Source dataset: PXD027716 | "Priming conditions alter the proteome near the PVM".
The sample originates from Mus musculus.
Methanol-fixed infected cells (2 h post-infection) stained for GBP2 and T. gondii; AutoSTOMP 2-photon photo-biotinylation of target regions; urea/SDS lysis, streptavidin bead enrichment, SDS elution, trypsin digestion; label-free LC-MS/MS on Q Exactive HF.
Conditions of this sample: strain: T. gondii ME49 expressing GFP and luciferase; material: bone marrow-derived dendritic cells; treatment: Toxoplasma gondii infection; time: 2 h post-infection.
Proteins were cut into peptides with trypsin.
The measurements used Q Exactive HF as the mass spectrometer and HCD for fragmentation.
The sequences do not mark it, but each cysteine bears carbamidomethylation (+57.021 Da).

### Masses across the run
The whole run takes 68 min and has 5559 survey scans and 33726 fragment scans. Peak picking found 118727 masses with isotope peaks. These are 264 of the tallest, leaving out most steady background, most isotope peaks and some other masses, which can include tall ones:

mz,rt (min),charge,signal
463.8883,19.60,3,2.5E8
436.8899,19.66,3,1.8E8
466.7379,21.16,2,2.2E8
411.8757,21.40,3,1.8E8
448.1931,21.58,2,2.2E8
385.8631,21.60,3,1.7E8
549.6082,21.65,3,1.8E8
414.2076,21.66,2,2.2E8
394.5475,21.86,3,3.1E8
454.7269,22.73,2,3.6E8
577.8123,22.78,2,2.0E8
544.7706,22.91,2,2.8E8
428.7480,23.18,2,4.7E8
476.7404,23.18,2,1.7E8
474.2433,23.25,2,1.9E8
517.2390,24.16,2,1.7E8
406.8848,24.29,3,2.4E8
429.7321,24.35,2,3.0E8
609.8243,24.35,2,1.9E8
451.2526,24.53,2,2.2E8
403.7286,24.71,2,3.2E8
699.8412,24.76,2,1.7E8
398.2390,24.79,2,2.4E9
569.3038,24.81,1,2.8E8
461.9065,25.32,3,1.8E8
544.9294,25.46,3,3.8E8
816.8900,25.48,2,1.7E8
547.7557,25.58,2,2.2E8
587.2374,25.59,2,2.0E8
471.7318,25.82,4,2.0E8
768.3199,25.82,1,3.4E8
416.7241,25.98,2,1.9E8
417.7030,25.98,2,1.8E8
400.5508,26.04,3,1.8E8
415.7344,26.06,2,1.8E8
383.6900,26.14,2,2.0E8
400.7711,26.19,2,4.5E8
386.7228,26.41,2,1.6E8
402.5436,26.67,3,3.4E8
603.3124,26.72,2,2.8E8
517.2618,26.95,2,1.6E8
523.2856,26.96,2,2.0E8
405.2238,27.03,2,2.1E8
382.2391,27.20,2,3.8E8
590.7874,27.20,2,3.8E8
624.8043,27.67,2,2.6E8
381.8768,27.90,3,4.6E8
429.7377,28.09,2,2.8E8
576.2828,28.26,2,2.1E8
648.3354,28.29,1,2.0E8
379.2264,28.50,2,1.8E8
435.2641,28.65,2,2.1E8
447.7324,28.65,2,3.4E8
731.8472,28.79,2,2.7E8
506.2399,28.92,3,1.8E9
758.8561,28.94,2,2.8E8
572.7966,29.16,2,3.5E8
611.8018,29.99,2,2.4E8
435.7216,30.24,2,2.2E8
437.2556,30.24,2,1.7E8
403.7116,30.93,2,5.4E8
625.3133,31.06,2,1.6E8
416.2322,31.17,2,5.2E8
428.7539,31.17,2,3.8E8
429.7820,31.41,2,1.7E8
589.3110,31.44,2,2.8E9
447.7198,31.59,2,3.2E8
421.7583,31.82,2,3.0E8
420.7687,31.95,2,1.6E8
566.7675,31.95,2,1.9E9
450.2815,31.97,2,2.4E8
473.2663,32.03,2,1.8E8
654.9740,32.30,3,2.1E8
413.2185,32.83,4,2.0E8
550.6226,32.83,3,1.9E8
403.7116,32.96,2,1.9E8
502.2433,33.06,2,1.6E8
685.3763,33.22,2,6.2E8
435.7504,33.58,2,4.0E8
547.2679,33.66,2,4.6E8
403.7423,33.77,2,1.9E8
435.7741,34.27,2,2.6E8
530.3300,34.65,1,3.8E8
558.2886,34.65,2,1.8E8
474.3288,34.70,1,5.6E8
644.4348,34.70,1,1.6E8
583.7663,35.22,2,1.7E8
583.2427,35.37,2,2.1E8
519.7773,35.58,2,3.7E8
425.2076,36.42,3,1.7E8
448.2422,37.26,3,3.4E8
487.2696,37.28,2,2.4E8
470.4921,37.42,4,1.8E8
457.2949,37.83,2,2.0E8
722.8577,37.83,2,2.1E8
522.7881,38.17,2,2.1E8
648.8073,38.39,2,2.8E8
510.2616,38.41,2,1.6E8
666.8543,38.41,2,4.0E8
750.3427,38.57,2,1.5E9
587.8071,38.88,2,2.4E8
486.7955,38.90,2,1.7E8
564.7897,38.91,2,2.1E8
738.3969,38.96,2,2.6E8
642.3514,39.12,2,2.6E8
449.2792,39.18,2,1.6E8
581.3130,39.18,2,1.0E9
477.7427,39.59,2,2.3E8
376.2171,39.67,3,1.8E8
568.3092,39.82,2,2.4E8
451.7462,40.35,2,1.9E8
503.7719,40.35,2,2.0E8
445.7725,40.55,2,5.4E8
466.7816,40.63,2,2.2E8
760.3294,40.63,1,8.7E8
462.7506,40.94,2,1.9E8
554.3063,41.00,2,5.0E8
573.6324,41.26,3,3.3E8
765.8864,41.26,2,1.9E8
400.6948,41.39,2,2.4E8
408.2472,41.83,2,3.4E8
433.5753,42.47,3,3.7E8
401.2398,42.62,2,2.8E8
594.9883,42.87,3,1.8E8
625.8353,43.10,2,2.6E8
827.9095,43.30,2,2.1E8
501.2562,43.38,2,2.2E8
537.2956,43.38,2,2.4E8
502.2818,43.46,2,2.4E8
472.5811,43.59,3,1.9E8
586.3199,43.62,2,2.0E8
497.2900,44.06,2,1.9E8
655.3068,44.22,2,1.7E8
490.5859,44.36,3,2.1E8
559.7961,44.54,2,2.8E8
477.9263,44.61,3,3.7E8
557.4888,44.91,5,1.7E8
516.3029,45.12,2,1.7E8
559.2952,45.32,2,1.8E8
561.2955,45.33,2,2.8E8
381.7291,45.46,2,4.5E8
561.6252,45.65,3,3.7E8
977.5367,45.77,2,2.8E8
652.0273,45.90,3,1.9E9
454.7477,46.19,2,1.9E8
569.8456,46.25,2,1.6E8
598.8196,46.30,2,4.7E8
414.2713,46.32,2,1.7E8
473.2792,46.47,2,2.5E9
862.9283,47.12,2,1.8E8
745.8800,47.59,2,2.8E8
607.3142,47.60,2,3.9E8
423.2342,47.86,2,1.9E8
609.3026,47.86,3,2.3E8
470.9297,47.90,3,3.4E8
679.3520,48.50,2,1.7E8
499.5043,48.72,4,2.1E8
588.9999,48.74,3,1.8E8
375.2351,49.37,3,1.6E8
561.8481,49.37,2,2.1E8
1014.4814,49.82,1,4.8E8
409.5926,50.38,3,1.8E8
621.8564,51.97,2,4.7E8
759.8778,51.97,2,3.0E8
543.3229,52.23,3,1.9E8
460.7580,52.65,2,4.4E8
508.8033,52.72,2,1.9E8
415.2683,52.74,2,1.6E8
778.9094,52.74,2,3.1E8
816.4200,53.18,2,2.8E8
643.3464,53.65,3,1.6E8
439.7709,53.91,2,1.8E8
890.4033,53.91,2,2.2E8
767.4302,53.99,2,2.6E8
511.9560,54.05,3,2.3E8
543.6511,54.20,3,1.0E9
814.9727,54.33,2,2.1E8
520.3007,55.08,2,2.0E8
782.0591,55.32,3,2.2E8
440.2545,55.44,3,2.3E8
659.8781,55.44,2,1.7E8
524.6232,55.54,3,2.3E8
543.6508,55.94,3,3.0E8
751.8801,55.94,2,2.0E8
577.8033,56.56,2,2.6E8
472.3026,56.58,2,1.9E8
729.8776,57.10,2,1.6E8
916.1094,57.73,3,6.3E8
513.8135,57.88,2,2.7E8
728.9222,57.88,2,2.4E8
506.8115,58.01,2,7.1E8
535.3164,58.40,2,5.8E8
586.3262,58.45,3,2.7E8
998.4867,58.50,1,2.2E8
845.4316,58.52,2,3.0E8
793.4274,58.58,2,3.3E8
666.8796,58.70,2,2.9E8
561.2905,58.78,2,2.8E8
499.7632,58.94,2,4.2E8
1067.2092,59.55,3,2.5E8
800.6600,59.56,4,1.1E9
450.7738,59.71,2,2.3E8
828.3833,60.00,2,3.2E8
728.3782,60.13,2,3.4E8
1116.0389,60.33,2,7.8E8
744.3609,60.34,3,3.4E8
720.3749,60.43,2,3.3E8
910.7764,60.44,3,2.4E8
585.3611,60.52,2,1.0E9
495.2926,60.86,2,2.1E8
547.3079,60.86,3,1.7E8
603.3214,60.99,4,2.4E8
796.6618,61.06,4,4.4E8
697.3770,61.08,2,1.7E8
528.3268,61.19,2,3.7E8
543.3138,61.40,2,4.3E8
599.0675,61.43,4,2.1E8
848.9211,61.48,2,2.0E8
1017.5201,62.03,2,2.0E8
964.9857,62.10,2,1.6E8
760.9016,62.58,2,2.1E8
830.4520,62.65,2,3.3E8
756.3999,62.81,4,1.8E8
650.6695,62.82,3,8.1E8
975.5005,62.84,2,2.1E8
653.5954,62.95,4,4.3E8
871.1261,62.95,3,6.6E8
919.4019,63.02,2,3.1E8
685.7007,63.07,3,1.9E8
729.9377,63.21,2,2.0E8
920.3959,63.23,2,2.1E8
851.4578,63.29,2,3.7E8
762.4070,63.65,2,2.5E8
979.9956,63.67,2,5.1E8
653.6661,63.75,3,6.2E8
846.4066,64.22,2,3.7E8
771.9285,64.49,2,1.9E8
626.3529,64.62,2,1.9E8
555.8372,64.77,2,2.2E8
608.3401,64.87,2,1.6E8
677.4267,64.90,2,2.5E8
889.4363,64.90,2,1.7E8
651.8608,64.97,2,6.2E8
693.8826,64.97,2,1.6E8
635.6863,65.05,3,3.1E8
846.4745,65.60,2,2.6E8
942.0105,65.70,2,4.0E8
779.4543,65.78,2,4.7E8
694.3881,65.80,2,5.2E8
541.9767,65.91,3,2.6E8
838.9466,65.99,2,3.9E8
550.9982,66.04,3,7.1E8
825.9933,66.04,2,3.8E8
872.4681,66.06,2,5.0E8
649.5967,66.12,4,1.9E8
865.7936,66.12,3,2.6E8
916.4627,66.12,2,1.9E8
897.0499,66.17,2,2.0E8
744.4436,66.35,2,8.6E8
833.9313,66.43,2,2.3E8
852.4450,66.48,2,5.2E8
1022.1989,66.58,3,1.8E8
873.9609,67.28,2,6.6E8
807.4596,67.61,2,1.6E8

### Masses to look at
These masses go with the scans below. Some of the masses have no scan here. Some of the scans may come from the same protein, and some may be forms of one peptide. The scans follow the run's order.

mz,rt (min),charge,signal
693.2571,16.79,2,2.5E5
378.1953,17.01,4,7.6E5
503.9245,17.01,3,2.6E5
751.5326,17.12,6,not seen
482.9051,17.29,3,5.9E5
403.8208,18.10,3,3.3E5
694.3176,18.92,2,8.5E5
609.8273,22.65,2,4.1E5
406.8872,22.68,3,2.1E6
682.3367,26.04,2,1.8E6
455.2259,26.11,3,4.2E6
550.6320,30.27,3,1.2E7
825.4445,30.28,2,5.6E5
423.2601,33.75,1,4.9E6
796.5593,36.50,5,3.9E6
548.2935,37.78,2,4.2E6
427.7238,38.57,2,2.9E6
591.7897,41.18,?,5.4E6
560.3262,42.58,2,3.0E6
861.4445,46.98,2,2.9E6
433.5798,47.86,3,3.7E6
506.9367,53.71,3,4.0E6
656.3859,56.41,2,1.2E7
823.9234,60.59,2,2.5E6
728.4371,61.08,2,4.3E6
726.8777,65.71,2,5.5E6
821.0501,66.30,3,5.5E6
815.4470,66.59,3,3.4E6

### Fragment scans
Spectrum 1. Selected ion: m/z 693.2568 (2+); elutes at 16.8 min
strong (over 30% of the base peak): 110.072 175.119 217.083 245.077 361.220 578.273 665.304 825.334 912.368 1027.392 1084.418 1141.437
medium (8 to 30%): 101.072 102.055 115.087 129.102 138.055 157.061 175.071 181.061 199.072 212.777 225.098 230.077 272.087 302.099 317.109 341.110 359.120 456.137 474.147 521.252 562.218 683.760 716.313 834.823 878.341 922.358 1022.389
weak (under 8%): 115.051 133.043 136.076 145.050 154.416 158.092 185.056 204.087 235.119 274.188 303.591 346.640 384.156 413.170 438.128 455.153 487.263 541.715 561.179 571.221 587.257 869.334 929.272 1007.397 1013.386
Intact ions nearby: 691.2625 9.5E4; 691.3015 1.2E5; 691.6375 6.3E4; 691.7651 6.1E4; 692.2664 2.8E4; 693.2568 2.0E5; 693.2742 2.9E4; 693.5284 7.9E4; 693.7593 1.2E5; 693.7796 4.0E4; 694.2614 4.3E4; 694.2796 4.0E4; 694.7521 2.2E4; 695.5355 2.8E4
Suggested sequence: DEGGDSCSGCSVR
Conf.: high
Marked peaks:
  102.055 Imm-E
  115.051 GG internal
  133.043 Imm-C(cam)
  158.092 y1-NH3
  175.119 y1
  217.083 a2
  230.077 GGD internal
  245.077 b2
  274.188 y2
  302.099 b3
  317.109 GGDS internal
  341.110 b4-H2O
  359.120 b4
  361.220 y3
  413.170 y7 2+
  456.137 b5-H2O
  474.147 b5
  521.252 y4
  561.179 b6
  562.218 y11-H2O 2+
  571.221 y11 2+
  578.273 y5
  665.304 y6
  825.334 y7
  912.368 y8
  1027.392 y9
  1084.418 y10
  1141.437 y11

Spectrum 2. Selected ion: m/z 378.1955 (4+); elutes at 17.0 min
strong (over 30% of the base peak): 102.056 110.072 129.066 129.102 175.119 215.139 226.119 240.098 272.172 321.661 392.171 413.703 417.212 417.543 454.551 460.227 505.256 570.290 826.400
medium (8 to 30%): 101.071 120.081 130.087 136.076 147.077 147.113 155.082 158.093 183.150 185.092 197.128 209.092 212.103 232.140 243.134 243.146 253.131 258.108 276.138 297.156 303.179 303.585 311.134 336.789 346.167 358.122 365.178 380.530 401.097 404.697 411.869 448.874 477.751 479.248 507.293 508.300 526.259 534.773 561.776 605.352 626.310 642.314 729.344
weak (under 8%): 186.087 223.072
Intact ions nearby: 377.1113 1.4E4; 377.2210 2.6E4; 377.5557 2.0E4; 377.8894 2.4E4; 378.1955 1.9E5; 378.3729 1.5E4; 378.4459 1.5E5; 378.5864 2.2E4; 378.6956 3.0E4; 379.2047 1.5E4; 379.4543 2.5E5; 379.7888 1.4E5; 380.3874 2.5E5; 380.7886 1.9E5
Suggested sequence: LEQANKPSHLCGR
Conf.: high
Marked peaks:
  101.071 Imm-Q
  102.056 Imm-E
  110.072 Imm-H
  158.093 y1-NH3
  175.119 y1
  185.092 PS internal
  186.087 AN internal
  215.139 a2
  232.140 y2
  240.098 EQ-H2O internal
  243.134 b2
  243.146 NK internal
  253.131 y4 2+
  258.108 EQ internal
  276.138 y7 3+
  321.661 y5 2+
  365.178 y6 2+
  380.530 y10 3+
  392.171 y3
  404.697 y7-H2O 2+
  413.703 y7 2+
  477.751 y8 2+
  505.256 y4
  526.259 y9-NH3 2+
  534.773 y9 2+
  561.776 y10-NH3 2+
  570.290 y10 2+
  642.314 y5
  729.344 y6
  826.400 y7

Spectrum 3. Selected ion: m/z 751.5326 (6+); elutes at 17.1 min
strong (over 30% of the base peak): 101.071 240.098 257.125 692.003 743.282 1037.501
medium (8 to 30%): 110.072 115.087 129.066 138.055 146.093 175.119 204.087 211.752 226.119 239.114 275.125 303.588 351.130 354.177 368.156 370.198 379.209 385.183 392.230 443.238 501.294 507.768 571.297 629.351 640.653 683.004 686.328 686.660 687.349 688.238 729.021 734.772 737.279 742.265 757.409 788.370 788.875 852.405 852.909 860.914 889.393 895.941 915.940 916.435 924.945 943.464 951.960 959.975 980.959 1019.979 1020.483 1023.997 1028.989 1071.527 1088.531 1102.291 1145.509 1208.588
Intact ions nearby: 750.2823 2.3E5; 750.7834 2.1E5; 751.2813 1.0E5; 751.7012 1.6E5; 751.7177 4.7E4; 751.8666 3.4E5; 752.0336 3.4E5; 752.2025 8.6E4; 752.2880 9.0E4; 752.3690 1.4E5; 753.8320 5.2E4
Suggested sequence: HHLLQQQQQQQHQQQQQQQPQQQQQQHQQQQQQQR
Conf.: high
Marked peaks:
  101.071 Imm-Q
  110.072 Imm-H
  175.119 y1
  226.119 QP internal
  257.125 QQ internal
  275.125 b2
  354.177 QQP internal
  370.198 b3-H2O
  379.209 b6 2+
  385.183 QQQ internal
  443.238 b7 2+
  501.294 b4
  571.297 b9 2+
  629.351 b5
  683.004 b16 3+
  687.349 y5
  692.003 y16 3+
  757.409 b6
  788.370 y12-NH3 2+
  788.875 y12-NH3 2+ isotope
  852.405 y13-NH3 2+
  852.909 y13-NH3 2+ isotope
  860.914 y13 2+
  895.941 b14 2+
  916.435 y14-NH3 2+
  924.945 y14 2+
  943.464 y7
  959.975 b15 2+
  1023.997 b16 2+
  1028.989 y16-NH3 2+
  1037.501 y16 2+
  1071.527 y8
  1208.588 y9

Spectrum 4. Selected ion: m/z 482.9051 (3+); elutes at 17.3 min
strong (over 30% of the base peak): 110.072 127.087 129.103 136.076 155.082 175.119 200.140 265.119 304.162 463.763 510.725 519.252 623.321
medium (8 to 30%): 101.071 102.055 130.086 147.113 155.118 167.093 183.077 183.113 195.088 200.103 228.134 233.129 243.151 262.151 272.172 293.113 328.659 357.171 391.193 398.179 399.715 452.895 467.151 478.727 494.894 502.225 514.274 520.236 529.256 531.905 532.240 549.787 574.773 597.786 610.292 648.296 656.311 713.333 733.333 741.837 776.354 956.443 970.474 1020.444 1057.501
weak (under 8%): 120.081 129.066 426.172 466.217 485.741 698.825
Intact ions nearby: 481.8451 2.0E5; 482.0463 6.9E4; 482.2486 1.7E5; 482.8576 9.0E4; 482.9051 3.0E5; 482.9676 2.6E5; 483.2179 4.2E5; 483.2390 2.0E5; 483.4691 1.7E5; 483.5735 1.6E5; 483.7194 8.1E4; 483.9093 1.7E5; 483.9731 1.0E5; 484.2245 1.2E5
Suggested sequence: NLAKPM(+15.99)GAQTDER
Conf.: high
Marked peaks:
  101.071 Imm-Q
  102.055 Imm-E
  175.119 y1
  200.140 a2
  228.134 b2
  304.162 y2
  478.727 y9-CH4SO 2+
  502.225 y4-H2O
  510.725 y9 2+
  520.236 y4
  574.773 y10 2+
  610.292 y11 2+
  648.296 y5
  776.354 y7
  956.443 y9-CH4SO
  1020.444 y9
Apparently also in the isolation window: GPYESGSGHSSGLGHQESR/4 at m/z 482.97, with b2 155.082, y2 262.151, y3 391.193, y4 519.252, y5 656.311, y6 713.333, y9 970.474, y10 1057.501

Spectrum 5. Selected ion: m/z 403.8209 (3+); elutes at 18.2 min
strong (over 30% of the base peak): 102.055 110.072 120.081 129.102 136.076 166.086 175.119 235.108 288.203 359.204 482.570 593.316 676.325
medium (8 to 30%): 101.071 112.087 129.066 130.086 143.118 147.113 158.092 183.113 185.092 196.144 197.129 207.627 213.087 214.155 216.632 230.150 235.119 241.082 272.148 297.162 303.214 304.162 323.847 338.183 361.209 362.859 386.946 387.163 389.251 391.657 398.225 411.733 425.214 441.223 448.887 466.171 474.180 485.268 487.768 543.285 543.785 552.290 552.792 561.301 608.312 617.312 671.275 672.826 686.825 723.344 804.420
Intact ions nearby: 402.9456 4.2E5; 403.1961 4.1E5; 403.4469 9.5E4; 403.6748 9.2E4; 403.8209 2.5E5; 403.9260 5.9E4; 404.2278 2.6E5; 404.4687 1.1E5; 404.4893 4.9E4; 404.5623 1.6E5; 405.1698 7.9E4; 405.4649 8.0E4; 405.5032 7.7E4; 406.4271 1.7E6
Suggested sequence: DFM(+15.99)EDDHER
Conf.: high
Marked peaks:
  102.055 Imm-E
  110.072 Imm-H
  112.087 Imm-R-NH3
  120.081 Imm-F
  158.092 y1-NH3
  175.119 y1
  235.108 a2
  304.162 y2
  391.657 y6-H2O 2+
  441.223 y3
  474.180 y7 2+
  671.275 y5

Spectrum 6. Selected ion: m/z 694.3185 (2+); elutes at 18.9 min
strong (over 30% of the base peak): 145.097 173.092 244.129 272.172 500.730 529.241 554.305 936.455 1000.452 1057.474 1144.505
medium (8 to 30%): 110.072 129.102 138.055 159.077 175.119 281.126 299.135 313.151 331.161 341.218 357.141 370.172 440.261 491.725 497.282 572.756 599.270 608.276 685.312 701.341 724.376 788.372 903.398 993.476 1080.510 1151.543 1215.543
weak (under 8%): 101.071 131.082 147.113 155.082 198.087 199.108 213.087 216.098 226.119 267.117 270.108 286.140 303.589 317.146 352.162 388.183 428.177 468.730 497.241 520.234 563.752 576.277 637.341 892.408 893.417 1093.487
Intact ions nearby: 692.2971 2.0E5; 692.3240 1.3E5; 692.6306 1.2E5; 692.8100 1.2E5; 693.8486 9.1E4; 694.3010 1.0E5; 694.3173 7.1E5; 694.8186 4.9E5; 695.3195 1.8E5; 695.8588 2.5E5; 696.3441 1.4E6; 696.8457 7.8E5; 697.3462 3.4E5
Suggested sequence: TAASGPDSM(+15.99)GGPAPR
Conf.: high
Marked peaks:
  131.082 AS-CO internal
  145.097 a2
  155.082 b2-H2O
  159.077 AS internal
  173.092 b2
  175.119 y1
  198.087 ASG-H2O internal
  213.087 PD internal
  216.098 ASG internal
  226.119 b3-H2O
  244.129 b3
  270.108 GPD internal
  272.172 y2
  313.151 b4-H2O
  331.161 b4
  357.141 SGPD internal
  370.172 b5-H2O
  388.183 b5
  440.261 y4
  468.730 y10-CH4SO 2+
  491.725 y10-H2O 2+
  497.241 y11-CH4SO 2+
  497.282 y5
  500.730 y10 2+
  520.234 y11-H2O 2+
  529.241 y11 2+
  554.305 y6
  563.752 y12-H2O 2+
  572.756 y12 2+
  576.277 y13-CH4SO 2+
  599.270 y13-H2O 2+
  608.276 y13 2+
  637.341 y7-CH4SO
  685.312 prec-H2O 2+
  701.341 y7
  724.376 y8-CH4SO
  788.372 y8
  903.398 y9
  936.455 y10-CH4SO
  993.476 y11-CH4SO
  1000.452 y10
  1057.474 y11
  1080.510 y12-CH4SO
  1144.505 y12
  1151.543 y13-CH4SO
  1215.543 y13

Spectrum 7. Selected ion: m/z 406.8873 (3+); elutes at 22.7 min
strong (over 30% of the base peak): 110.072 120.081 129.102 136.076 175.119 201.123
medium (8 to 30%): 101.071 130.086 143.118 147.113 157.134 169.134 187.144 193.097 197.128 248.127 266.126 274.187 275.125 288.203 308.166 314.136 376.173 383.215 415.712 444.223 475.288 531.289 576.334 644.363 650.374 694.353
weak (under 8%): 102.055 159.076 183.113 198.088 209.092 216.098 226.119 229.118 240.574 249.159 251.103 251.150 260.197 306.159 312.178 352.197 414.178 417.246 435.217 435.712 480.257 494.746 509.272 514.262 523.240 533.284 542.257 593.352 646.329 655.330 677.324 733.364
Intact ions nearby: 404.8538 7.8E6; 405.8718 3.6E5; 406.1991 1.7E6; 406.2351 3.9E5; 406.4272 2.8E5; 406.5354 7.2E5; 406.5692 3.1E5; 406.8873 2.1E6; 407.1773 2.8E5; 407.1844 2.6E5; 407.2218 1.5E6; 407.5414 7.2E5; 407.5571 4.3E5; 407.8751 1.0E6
Suggested sequence: TLHQYTGSALK
Conf.: high
Marked peaks:
  101.071 Imm-Q
  110.072 Imm-H
  129.102 y1-H2O
  130.086 y1-NH3
  136.076 Imm-Y
  147.113 y1
  187.144 a2
  197.128 b2-H2O
  198.088 GSA-H2O internal
  201.123 y4-NH3 2+
  216.098 GSA internal
  260.197 y2
  352.197 b3
  435.712 b8-H2O 2+
  475.288 y5
  480.257 b4
  576.334 y6

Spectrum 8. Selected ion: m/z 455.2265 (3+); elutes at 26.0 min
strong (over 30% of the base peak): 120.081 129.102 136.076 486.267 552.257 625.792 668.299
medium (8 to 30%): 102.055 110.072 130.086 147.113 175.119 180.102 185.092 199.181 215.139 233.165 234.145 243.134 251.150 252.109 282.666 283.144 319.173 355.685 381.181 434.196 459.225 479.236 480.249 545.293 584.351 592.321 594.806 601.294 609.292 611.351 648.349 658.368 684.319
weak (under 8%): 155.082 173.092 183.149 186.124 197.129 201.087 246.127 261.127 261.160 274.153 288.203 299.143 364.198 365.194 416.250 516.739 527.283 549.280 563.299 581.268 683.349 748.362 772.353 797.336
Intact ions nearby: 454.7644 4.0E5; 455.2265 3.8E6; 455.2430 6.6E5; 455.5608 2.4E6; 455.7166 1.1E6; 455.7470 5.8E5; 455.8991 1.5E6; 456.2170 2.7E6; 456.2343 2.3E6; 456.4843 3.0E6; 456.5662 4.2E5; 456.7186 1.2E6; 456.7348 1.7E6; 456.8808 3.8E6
Suggested sequence: LNHNLYEVM(+15.99)SK
Conf.: high
Marked peaks:
  102.055 Imm-E
  110.072 Imm-H
  129.102 y1-H2O
  130.086 y1-NH3
  136.076 Imm-Y
  147.113 y1
  234.145 y2
  365.194 b3
  381.181 y3
  416.250 y4-CH4SO
  479.236 b4
  480.249 y4
  545.293 y5-CH4SO
  592.321 b5
  609.292 y5
  625.792 y10 2+
  772.353 y6

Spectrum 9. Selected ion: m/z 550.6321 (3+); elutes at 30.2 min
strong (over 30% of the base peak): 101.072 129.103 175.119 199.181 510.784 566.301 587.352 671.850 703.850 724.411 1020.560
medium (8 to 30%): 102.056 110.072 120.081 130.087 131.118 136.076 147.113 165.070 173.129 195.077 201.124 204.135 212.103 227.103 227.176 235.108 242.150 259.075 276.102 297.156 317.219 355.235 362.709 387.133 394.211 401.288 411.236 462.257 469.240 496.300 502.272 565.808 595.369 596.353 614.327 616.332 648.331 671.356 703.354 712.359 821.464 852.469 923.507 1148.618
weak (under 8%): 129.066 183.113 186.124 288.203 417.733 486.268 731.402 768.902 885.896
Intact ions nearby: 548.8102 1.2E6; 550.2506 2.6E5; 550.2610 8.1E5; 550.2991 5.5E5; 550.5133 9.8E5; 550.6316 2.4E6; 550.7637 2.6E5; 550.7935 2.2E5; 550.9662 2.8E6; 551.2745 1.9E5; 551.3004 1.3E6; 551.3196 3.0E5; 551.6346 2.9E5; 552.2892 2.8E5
Suggested sequence: LLQM(+15.99)QPAQHGEIIR
Conf.: high
Marked peaks:
  101.072 Imm-Q
  102.056 Imm-E
  110.072 Imm-H
  175.119 y1
  199.181 a2
  227.176 b2
  242.150 LQ internal
  276.102 QM(+15.99) internal
  288.203 y2
  297.156 QPA internal
  355.235 b3
  362.709 y6 2+
  401.288 y3
  417.733 y7-H2O 2+
  462.257 y8 2+
  502.272 b4
  510.784 y9 2+
  565.808 y10-H2O 2+
  566.301 y10-NH3 2+
  587.352 y5
  616.332 y11-CH4SO 2+
  648.331 y11 2+
  703.354 y12-H2O 2+
  703.850 y12-NH3 2+
  712.359 y12 2+
  724.411 y6
  768.902 y13 2+
  852.469 y7
  923.507 y8
  1020.560 y9
  1148.618 y10

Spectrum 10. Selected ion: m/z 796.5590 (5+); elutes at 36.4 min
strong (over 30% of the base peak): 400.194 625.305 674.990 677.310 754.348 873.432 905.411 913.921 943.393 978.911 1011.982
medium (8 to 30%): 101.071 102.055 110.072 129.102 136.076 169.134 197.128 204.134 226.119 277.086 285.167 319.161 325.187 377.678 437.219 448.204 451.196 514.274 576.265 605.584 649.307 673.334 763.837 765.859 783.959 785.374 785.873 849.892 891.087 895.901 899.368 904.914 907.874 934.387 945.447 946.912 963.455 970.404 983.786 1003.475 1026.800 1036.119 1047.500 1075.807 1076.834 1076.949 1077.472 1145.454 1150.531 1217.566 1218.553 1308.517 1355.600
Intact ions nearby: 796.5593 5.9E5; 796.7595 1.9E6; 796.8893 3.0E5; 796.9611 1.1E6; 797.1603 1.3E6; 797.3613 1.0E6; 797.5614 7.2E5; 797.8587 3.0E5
Suggested sequence: RQDPQEM(+15.99)EDYPGHNTAAPVQETLHGCQPVTQEDGK
Conf.: high
Marked peaks:
  101.071 Imm-Q
  102.055 Imm-E
  110.072 Imm-H
  129.102 y1-H2O
  136.076 Imm-Y
  169.134 PV-CO internal
  197.128 PV internal
  204.134 y2
  226.119 PQ internal
  277.086 EM(+15.99) internal
  285.167 b2
  319.161 y3
  325.187 PVQ internal
  377.678 b6 2+
  400.194 b3
  437.219 y8 2+
  448.204 y4
  451.196 b7 2+
  576.265 y5
  605.584 b15 3+
  625.305 b5
  674.990 y18 3+
  677.310 y6
  754.348 b6
  785.374 y14 2+
  785.873 y14 2+ isotope
  849.892 y15 2+
  873.432 y8
  891.087 y25 3+
  899.368 b15-NH3 2+
  904.914 y16-H2O 2+
  905.411 y16-NH3 2+
  907.874 b15 2+
  913.921 y16 2+
  934.387 b16-H2O 2+
  943.393 b16 2+
  945.447 y26 3+
  963.455 y17 2+
  970.404 b17-NH3 2+
  978.911 b17 2+
  983.786 y27 3+
  1003.475 y18-NH3 2+
  1011.982 y18 2+
  1026.800 y28 3+
  1036.119 b27 3+
  1047.500 y19 2+
  1075.807 y29 3+
  1145.454 b9
  1218.553 y11
  1308.517 b10
  1355.600 y12

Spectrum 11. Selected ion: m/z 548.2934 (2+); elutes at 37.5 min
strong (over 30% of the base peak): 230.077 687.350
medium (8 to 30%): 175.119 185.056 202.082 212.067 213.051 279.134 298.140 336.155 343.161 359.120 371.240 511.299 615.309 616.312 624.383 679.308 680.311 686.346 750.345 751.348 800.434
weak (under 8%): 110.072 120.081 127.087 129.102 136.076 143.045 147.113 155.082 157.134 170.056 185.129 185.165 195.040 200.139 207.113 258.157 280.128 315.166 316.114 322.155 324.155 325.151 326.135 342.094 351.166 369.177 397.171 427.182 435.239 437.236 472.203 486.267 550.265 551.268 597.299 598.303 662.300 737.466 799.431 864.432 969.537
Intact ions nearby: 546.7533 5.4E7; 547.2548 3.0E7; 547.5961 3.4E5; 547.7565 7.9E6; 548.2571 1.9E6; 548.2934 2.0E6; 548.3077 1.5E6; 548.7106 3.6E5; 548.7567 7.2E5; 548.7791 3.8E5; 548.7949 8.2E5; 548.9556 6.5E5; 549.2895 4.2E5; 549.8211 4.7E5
Suggested sequence: DNEILPPAAR
Conf.: high
Marked peaks:
  175.119 y1
  202.082 a2
  212.067 b2-H2O
  213.051 b2-NH3
  230.077 b2
  342.094 b3-NH3
  359.120 b3
  472.203 b4
  511.299 y5
  624.383 y6
  737.466 y7
Apparently also in the isolation window: DNLAEDIM(+15.99)R/2 at m/z 546.75, with y2 322.155, b3 343.161, y3 435.239, y4 550.265, y5 679.308, y6 750.345

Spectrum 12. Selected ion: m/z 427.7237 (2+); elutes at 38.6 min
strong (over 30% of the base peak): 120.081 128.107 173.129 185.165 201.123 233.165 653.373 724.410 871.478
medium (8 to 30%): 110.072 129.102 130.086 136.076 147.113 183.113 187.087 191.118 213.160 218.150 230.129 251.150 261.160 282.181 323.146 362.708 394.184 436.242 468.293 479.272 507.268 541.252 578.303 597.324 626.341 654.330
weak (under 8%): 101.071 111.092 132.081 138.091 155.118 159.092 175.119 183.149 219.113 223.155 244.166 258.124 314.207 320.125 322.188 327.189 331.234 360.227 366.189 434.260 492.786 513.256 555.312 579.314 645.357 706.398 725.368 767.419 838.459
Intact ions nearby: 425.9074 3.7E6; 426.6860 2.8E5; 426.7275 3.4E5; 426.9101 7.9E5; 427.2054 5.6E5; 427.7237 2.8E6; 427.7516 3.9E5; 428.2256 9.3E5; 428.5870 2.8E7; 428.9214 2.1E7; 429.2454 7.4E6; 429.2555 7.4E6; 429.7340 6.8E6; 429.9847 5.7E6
Suggested sequence: AWYSSIK
Conf.: fairly high
Marked peaks:
  129.102 y1-H2O
  130.086 y1-NH3
  136.076 Imm-Y
  147.113 y1
  159.092 Imm-W
  230.129 a2
  258.124 b2
  434.260 y4
  579.314 y5-H2O
  597.324 y5

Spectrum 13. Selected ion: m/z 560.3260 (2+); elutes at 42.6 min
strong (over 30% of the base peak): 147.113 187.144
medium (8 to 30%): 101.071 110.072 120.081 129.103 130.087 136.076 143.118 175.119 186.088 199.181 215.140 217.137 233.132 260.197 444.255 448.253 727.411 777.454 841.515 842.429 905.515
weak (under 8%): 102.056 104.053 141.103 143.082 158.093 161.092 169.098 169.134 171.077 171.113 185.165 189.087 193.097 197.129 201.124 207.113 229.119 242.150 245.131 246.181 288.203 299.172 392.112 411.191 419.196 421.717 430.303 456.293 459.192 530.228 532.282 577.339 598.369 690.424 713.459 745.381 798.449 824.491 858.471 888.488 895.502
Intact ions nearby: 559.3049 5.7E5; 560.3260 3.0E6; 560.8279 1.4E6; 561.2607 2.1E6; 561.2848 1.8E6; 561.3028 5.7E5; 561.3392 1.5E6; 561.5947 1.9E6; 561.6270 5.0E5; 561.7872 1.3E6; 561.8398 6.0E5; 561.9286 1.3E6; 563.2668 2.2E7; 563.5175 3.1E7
Suggested sequence: TIQSIM(+15.99)AIVK
Conf.: high
Marked peaks:
  101.071 Imm-Q
  104.053 Imm-M
  129.103 y1-H2O
  130.087 y1-NH3
  147.113 y1
  187.144 a2
  197.129 b2-H2O
  215.140 b2
  246.181 y2
  419.196 SIM(+15.99)A internal
  430.303 y4
  444.255 y8-H2O 2+
  577.339 y5
  690.424 y6
  713.459 y7-CH4SO
  777.454 y7
  841.515 y8-CH4SO
  888.488 y8-NH3
  905.515 y8

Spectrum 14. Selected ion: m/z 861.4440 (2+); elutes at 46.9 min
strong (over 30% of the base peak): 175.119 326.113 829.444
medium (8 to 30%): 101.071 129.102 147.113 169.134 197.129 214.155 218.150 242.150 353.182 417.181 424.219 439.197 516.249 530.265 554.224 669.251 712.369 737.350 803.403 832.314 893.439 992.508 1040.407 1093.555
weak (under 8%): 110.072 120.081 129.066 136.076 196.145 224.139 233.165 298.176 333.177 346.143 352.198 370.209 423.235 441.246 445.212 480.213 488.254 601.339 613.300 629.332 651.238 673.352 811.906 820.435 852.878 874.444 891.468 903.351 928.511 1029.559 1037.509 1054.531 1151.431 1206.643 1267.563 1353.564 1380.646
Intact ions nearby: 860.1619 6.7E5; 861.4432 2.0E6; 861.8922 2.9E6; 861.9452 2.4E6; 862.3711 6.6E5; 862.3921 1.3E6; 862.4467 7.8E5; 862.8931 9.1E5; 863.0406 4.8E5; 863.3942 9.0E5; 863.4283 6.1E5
Suggested sequence: VPTM(+15.99)ALTVGVGTVM(+15.99)DAK
Conf.: high
Marked peaks:
  129.102 y1-H2O
  147.113 y1
  169.134 a2
  197.129 b2
  218.150 y2
  298.176 b3
  333.177 y3
  346.143 PTM(+15.99) internal
  417.181 PTM(+15.99)A internal
  445.212 b4
  480.213 y4
  488.254 a5
  516.249 b5
  530.265 PTM(+15.99)AL internal
  601.339 a6
  629.332 b6
  673.352 y7-CH4SO
  712.369 b7-H2O
  737.350 y7
  803.403 y16-NH3 2+
  811.906 y16 2+
  829.444 b8
  893.439 y9
  928.511 y10-CH4SO
  992.508 y10
  1029.559 y11-CH4SO
  1093.555 y11
  1206.643 y12

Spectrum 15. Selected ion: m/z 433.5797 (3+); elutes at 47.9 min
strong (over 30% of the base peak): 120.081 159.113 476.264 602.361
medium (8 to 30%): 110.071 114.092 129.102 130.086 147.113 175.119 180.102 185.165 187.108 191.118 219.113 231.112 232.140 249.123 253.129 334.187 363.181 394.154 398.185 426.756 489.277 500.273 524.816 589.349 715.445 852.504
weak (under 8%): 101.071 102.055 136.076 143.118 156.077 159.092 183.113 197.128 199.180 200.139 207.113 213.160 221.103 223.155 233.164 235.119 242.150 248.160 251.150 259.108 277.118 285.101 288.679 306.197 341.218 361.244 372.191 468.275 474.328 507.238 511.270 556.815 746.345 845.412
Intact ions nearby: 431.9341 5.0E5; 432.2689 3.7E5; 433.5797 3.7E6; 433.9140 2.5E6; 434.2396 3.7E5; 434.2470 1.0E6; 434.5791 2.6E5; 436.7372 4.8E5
Suggested sequence: SVIM(+15.99)HLLSQVR
Conf.: high
Marked peaks:
  101.071 Imm-Q
  110.071 Imm-H
  159.113 a2
  175.119 y1
  185.165 VI-CO internal
  187.108 b2
  213.160 VI internal
  223.155 HL-CO internal
  251.150 HL internal
  285.101 M(+15.99)H internal
  398.185 IM(+15.99)H internal
  426.756 y7 2+
  468.275 y8-CH4SO 2+
  489.277 y4
  500.273 y8 2+
  511.270 IM(+15.99)HL internal
  524.816 y9-CH4SO 2+
  556.815 y9 2+
  602.361 y5
  715.445 y6
  852.504 y7

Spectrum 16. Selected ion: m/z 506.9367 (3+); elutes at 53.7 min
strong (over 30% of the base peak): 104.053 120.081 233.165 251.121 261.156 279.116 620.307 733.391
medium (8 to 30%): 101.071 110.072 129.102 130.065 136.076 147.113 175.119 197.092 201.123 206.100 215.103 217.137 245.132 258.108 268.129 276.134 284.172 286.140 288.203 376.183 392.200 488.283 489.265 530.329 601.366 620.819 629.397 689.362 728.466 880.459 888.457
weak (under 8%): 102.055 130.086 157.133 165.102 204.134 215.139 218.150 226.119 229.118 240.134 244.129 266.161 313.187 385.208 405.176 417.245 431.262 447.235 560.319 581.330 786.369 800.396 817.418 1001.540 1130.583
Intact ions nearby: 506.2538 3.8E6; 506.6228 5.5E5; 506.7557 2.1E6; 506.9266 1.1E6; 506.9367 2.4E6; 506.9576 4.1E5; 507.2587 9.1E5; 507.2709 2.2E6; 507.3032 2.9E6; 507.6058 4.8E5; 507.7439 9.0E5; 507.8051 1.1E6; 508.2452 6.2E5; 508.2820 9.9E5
Suggested sequence: IFQEIAQELYHK
Conf.: high
Marked peaks:
  101.071 Imm-Q
  102.055 Imm-E
  110.072 Imm-H
  120.081 Imm-F
  129.102 y1-H2O
  130.086 y1-NH3
  136.076 Imm-Y
  147.113 y1
  233.165 a2
  261.156 b2
  266.161 y2-H2O
  284.172 y2
  313.187 IAQ internal
  405.176 FQE internal
  447.235 y3
  560.319 y4
  620.819 y10-H2O 2+
  689.362 y5
  800.396 y6-NH3
  817.418 y6
  888.457 y7
  1001.540 y8
  1130.583 y9
Apparently also in the isolation window: MFLMLDNK/2 at m/z 506.25, with b2 279.116, y3 376.183, b3 392.200, y4 489.265, y5 620.307, y6 733.391, y7 880.459

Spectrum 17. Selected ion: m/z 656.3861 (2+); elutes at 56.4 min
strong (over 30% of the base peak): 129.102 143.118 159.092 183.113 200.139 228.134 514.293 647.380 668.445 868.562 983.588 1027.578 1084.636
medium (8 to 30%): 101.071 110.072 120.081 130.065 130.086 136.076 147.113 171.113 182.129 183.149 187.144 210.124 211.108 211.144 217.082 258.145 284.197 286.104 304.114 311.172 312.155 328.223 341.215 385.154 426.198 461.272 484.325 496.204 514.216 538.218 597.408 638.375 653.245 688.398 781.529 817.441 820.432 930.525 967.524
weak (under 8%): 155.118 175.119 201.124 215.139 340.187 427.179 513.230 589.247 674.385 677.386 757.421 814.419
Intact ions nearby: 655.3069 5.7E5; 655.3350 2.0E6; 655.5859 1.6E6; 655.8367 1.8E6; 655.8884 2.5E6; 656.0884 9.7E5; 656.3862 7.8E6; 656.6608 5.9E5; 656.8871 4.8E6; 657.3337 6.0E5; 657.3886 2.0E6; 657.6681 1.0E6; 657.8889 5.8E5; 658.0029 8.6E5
Suggested sequence: QVTDSIALRPLV
Conf.: high
Marked peaks:
  101.071 a1
  183.113 VT-H2O internal
  183.149 PL-CO internal
  200.139 a2
  201.124 VT internal
  210.124 b2-H2O
  211.108 b2-NH3
  211.144 PL internal
  217.082 TD internal
  228.134 b2
  286.104 TDS-H2O internal
  304.114 TDS internal
  311.172 b3-H2O
  312.155 b3-NH3
  328.223 y3
  426.198 b4-H2O
  427.179 b4-NH3
  484.325 y4
  513.230 b5-H2O
  514.216 b5-NH3
  597.408 y5
  647.380 prec-H2O 2+
  668.445 y6
  781.529 y7
  868.562 y8
  967.524 b9-NH3
  983.588 y9
  1084.636 y10

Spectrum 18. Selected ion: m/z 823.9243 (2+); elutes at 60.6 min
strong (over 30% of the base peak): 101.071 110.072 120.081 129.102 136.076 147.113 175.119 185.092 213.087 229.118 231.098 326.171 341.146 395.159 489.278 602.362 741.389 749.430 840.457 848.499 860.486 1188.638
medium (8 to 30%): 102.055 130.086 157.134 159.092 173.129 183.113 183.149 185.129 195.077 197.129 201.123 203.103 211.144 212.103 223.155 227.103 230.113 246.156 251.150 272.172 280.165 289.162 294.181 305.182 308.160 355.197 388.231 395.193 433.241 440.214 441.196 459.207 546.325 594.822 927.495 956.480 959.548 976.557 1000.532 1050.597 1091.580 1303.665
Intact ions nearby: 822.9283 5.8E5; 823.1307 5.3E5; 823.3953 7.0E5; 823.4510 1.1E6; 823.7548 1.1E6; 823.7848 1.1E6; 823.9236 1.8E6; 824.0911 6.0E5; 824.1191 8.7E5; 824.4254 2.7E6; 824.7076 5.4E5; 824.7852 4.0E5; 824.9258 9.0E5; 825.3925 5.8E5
Suggested sequence: ETLDPDQVFLTVNR
Conf.: high
Marked peaks:
  101.071 Imm-Q
  102.055 a1
  120.081 Imm-F
  173.129 TV-CO internal
  175.119 y1
  183.113 TV-H2O internal
  201.123 TV internal
  203.103 a2
  213.087 b2-H2O
  229.118 LD internal
  231.098 b2
  289.162 y2
  326.171 b3-H2O
  341.146 PDQ internal
  388.231 y3
  440.214 PDQV internal
  441.196 b4-H2O
  459.207 b4
  489.278 y4
  594.822 y10 2+
  602.362 y5
  749.430 y6
  848.499 y7
  976.557 y8
  1091.580 y9
  1188.638 y10
  1303.665 y11

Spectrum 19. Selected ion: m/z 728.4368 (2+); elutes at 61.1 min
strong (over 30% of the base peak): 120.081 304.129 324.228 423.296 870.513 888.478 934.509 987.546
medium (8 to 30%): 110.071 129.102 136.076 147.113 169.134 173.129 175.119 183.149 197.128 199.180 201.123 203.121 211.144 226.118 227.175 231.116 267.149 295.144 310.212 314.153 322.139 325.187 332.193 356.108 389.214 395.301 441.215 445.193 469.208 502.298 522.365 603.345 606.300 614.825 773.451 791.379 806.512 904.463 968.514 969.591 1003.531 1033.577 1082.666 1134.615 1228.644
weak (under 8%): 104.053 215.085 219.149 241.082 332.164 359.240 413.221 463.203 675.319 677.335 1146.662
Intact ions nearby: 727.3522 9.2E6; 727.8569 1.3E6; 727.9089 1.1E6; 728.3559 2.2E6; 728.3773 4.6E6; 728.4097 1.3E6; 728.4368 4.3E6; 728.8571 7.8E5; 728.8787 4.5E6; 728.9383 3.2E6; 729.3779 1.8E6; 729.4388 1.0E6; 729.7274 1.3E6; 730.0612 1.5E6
Suggested sequence: VPIIVPVM(+15.99)M(+15.99)LAIK
Conf.: fairly high
Marked peaks:
  104.053 Imm-M
  129.102 y1-H2O
  147.113 y1
  169.134 a2
  197.128 b2
  310.212 b3
  395.301 a4
  423.296 b4
  522.365 b5
  870.513 y8-CH4SO
  934.509 y8
  1033.577 y9
  1082.666 y10-CH4SO
  1146.662 y10

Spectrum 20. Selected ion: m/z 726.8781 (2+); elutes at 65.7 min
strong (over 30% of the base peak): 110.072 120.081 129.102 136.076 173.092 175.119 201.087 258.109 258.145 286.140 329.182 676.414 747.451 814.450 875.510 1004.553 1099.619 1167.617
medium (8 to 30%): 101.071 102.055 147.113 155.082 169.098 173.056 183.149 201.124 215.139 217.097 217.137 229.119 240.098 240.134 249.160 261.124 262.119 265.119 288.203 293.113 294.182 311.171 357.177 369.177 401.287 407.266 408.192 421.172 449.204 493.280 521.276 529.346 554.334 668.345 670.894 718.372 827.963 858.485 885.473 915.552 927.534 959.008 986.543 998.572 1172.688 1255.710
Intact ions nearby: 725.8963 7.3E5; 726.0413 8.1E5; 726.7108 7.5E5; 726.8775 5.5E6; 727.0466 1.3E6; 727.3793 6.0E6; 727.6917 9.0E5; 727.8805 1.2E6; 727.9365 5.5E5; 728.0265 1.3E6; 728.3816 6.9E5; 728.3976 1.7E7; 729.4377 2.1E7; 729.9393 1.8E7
Suggested sequence: DGLYEQAFQLLR
Conf.: high
Marked peaks:
  101.071 Imm-Q
  102.055 Imm-E
  120.081 Imm-F
  136.076 Imm-Y
  173.056 b2
  175.119 y1
  240.098 EQ-H2O internal
  258.109 EQ internal
  258.145 a3
  265.119 YE-CO internal
  286.140 b3
  288.203 y2
  293.113 YE internal
  401.287 y3
  421.172 YEQ internal
  449.204 b4
  529.346 y4
  676.414 y5
  718.372 prec-NH3 2+
  747.451 y6
  858.485 y7-NH3
  875.510 y7
  986.543 y8-H2O
  1004.553 y8
  1167.617 y9

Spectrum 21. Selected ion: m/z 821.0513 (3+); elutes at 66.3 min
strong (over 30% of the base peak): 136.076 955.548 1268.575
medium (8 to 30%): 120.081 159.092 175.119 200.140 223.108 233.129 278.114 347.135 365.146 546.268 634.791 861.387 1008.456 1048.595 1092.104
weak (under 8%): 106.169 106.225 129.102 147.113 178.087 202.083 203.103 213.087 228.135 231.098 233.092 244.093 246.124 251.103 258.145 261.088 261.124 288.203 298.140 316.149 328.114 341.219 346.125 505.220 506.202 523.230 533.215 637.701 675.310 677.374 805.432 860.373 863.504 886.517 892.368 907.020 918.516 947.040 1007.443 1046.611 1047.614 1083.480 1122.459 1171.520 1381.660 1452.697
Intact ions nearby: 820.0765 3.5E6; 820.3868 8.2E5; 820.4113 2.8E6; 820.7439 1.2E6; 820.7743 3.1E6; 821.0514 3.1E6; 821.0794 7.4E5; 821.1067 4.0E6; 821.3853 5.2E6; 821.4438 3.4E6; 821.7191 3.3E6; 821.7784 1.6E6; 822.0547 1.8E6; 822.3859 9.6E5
Suggested sequence: YSNEDTLSVALPYFWEHFDK
Conf.: high
Marked peaks:
  120.081 Imm-F
  129.102 y1-H2O
  136.076 Imm-Y
  147.113 y1
  159.092 Imm-W
  202.083 SN internal
  223.108 a2
  233.092 b2-H2O
  233.129 PY-CO internal
  244.093 NE internal
  251.103 b2
  258.145 SVA internal
  261.124 PY internal
  328.114 EDT-H2O internal
  346.125 EDT internal
  347.135 b3-H2O
  365.146 b3
  546.268 y4
  634.791 y9 2+
  675.310 y5
  860.373 PYFWEH internal
  861.387 y6
  892.368 b8-H2O
  1008.456 y7
  1171.520 y8
  1268.575 y9
  1381.660 y10
  1452.697 y11

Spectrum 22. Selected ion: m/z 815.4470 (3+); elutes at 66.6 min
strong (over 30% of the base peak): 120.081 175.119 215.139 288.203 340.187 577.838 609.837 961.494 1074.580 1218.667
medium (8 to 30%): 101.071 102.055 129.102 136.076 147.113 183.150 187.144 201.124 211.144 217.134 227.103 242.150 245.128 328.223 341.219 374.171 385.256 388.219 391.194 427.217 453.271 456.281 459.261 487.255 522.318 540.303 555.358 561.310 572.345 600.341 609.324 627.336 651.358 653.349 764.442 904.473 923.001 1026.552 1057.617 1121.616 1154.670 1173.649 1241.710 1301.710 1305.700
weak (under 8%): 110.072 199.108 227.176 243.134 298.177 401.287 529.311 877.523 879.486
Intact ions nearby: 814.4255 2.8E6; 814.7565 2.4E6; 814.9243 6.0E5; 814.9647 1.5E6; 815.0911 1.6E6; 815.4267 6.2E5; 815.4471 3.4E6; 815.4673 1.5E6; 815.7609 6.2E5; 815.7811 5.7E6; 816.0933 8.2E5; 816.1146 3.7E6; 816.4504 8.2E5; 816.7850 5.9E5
Suggested sequence: FPELLPLSELSPPM(+15.99)LIEHPLR
Conf.: high
Marked peaks:
  102.055 Imm-E
  110.072 Imm-H
  120.081 Imm-F
  175.119 y1
  183.150 LP-CO internal
  199.108 PE-CO internal
  201.124 LS internal
  211.144 LP internal
  215.139 EL-CO internal
  217.134 a2
  227.103 PE internal
  227.176 LL internal
  243.134 EL internal
  245.128 b2
  288.203 y2
  298.177 PLS internal
  340.187 PEL internal
  374.171 b3
  385.256 y3
  427.217 PLSE internal
  453.271 PELL internal
  459.261 a4
  487.255 b4
  522.318 y4
  529.311 y9-CH4SO 2+
  540.303 PLSEL internal
  561.310 y9 2+
  572.345 a5
  577.838 y10-CH4SO 2+
  600.341 b5
  609.837 y10 2+
  627.336 PLSELS internal
  651.358 y5
  653.349 y11 2+
  764.442 y6
  877.523 y7
  923.001 y16 2+
  1026.552 b9
  1057.617 y9-CH4SO
  1121.616 y9
  1154.670 y10-CH4SO
  1218.667 y10
  1305.700 y11

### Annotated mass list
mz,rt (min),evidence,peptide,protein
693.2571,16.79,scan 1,DEGGDSCSGCSVR,Wdfy3
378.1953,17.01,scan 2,LEQANKPSHLCGR,Ubr2
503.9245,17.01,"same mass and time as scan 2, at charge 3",LEQANKPSHLCGR,Ubr2
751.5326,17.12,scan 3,HHLLQQQQQQQHQQQQQQQPQQQQQQHQQQQQQQR,Tbc1d5
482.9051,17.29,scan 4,NLAKPM(+15.99)GAQTDER,Wdfy3
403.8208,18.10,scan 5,DFM(+15.99)EDDHER,Ubr2
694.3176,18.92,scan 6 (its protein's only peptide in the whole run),TAASGPDSM(+15.99)GGPAPR,Yif1a (rests on one peptide)
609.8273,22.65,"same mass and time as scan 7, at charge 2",TLHQYTGSALK,Ubr2
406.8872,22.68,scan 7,TLHQYTGSALK,Ubr2
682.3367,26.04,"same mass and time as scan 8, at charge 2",LNHNLYEVM(+15.99)SK,Bin2
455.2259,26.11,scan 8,LNHNLYEVM(+15.99)SK,Bin2
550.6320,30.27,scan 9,LLQM(+15.99)QPAQHGEIIR,Ap3b1
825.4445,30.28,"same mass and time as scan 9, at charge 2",LLQM(+15.99)QPAQHGEIIR,Ap3b1
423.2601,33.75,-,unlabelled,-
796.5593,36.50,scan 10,RQDPQEM(+15.99)EDYPGHNTAAPVQETLHGCQPVTQEDGK,Cd40
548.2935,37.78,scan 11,DNEILPPAAR,Cd40
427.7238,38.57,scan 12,AWYSSIK,Tbc1d5
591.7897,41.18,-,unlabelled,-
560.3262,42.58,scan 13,TIQSIM(+15.99)AIVK,Gnai2
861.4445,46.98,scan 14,VPTM(+15.99)ALTVGVGTVM(+15.99)DAK,Gnpda1
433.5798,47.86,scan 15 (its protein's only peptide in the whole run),SVIM(+15.99)HLLSQVR,Osbpl9 (rests on one peptide)
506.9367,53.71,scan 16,IFQEIAQELYHK,Igsf6
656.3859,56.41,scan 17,QVTDSIALRPLV,Cd40
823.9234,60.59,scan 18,ETLDPDQVFLTVNR,Igsf6
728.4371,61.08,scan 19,VPIIVPVM(+15.99)M(+15.99)LAIK,Ap3b1
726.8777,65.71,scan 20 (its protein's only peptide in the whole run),DGLYEQAFQLLR,Tradd (rests on one peptide)
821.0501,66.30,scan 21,YSNEDTLSVALPYFWEHFDK,Eef1g
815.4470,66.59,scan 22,FPELLPLSELSPPM(+15.99)LIEHPLR,Ubr2

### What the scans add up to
- Scans 1 and 4: 2 peptides of WD repeat and FYVE domain-containing protein 3 (Wdfy3, Q6VNB8). These scans cover residues 2733-2745 and 3436-3448 of its 3508 residues.
- Scans 2, 5, 7 and 22: 4 peptides of E3 ubiquitin-protein ligase UBR2 (Ubr2, Q6WKZ8). These scans cover residues 89-101, 402-410, 634-654 and 1486-1496 of its 1755 residues.
- Scans 3 and 12: 2 peptides of TBC1 domain family member 5 (Tbc1d5, Q80XQ2). These scans cover residues 114-120 and 506-540 of its 815 residues.
- Scans 9 and 19: 2 peptides of AP-3 complex subunit beta-1 (Ap3b1, Q9Z1T1). These scans cover residues 144-156 and 469-482 of its 1105 residues.
- Scans 10, 11 and 17: 3 peptides of Tumor necrosis factor receptor superfamily member 5 (Cd40, P27512). These scans cover residues 224-268 and 278-289 of its 289 residues.
- Scans 16 and 18: 2 peptides of Immunoglobulin superfamily member 6 (Igsf6, P0C6B7). These scans cover residues 94-107 and 199-210 of its 237 residues.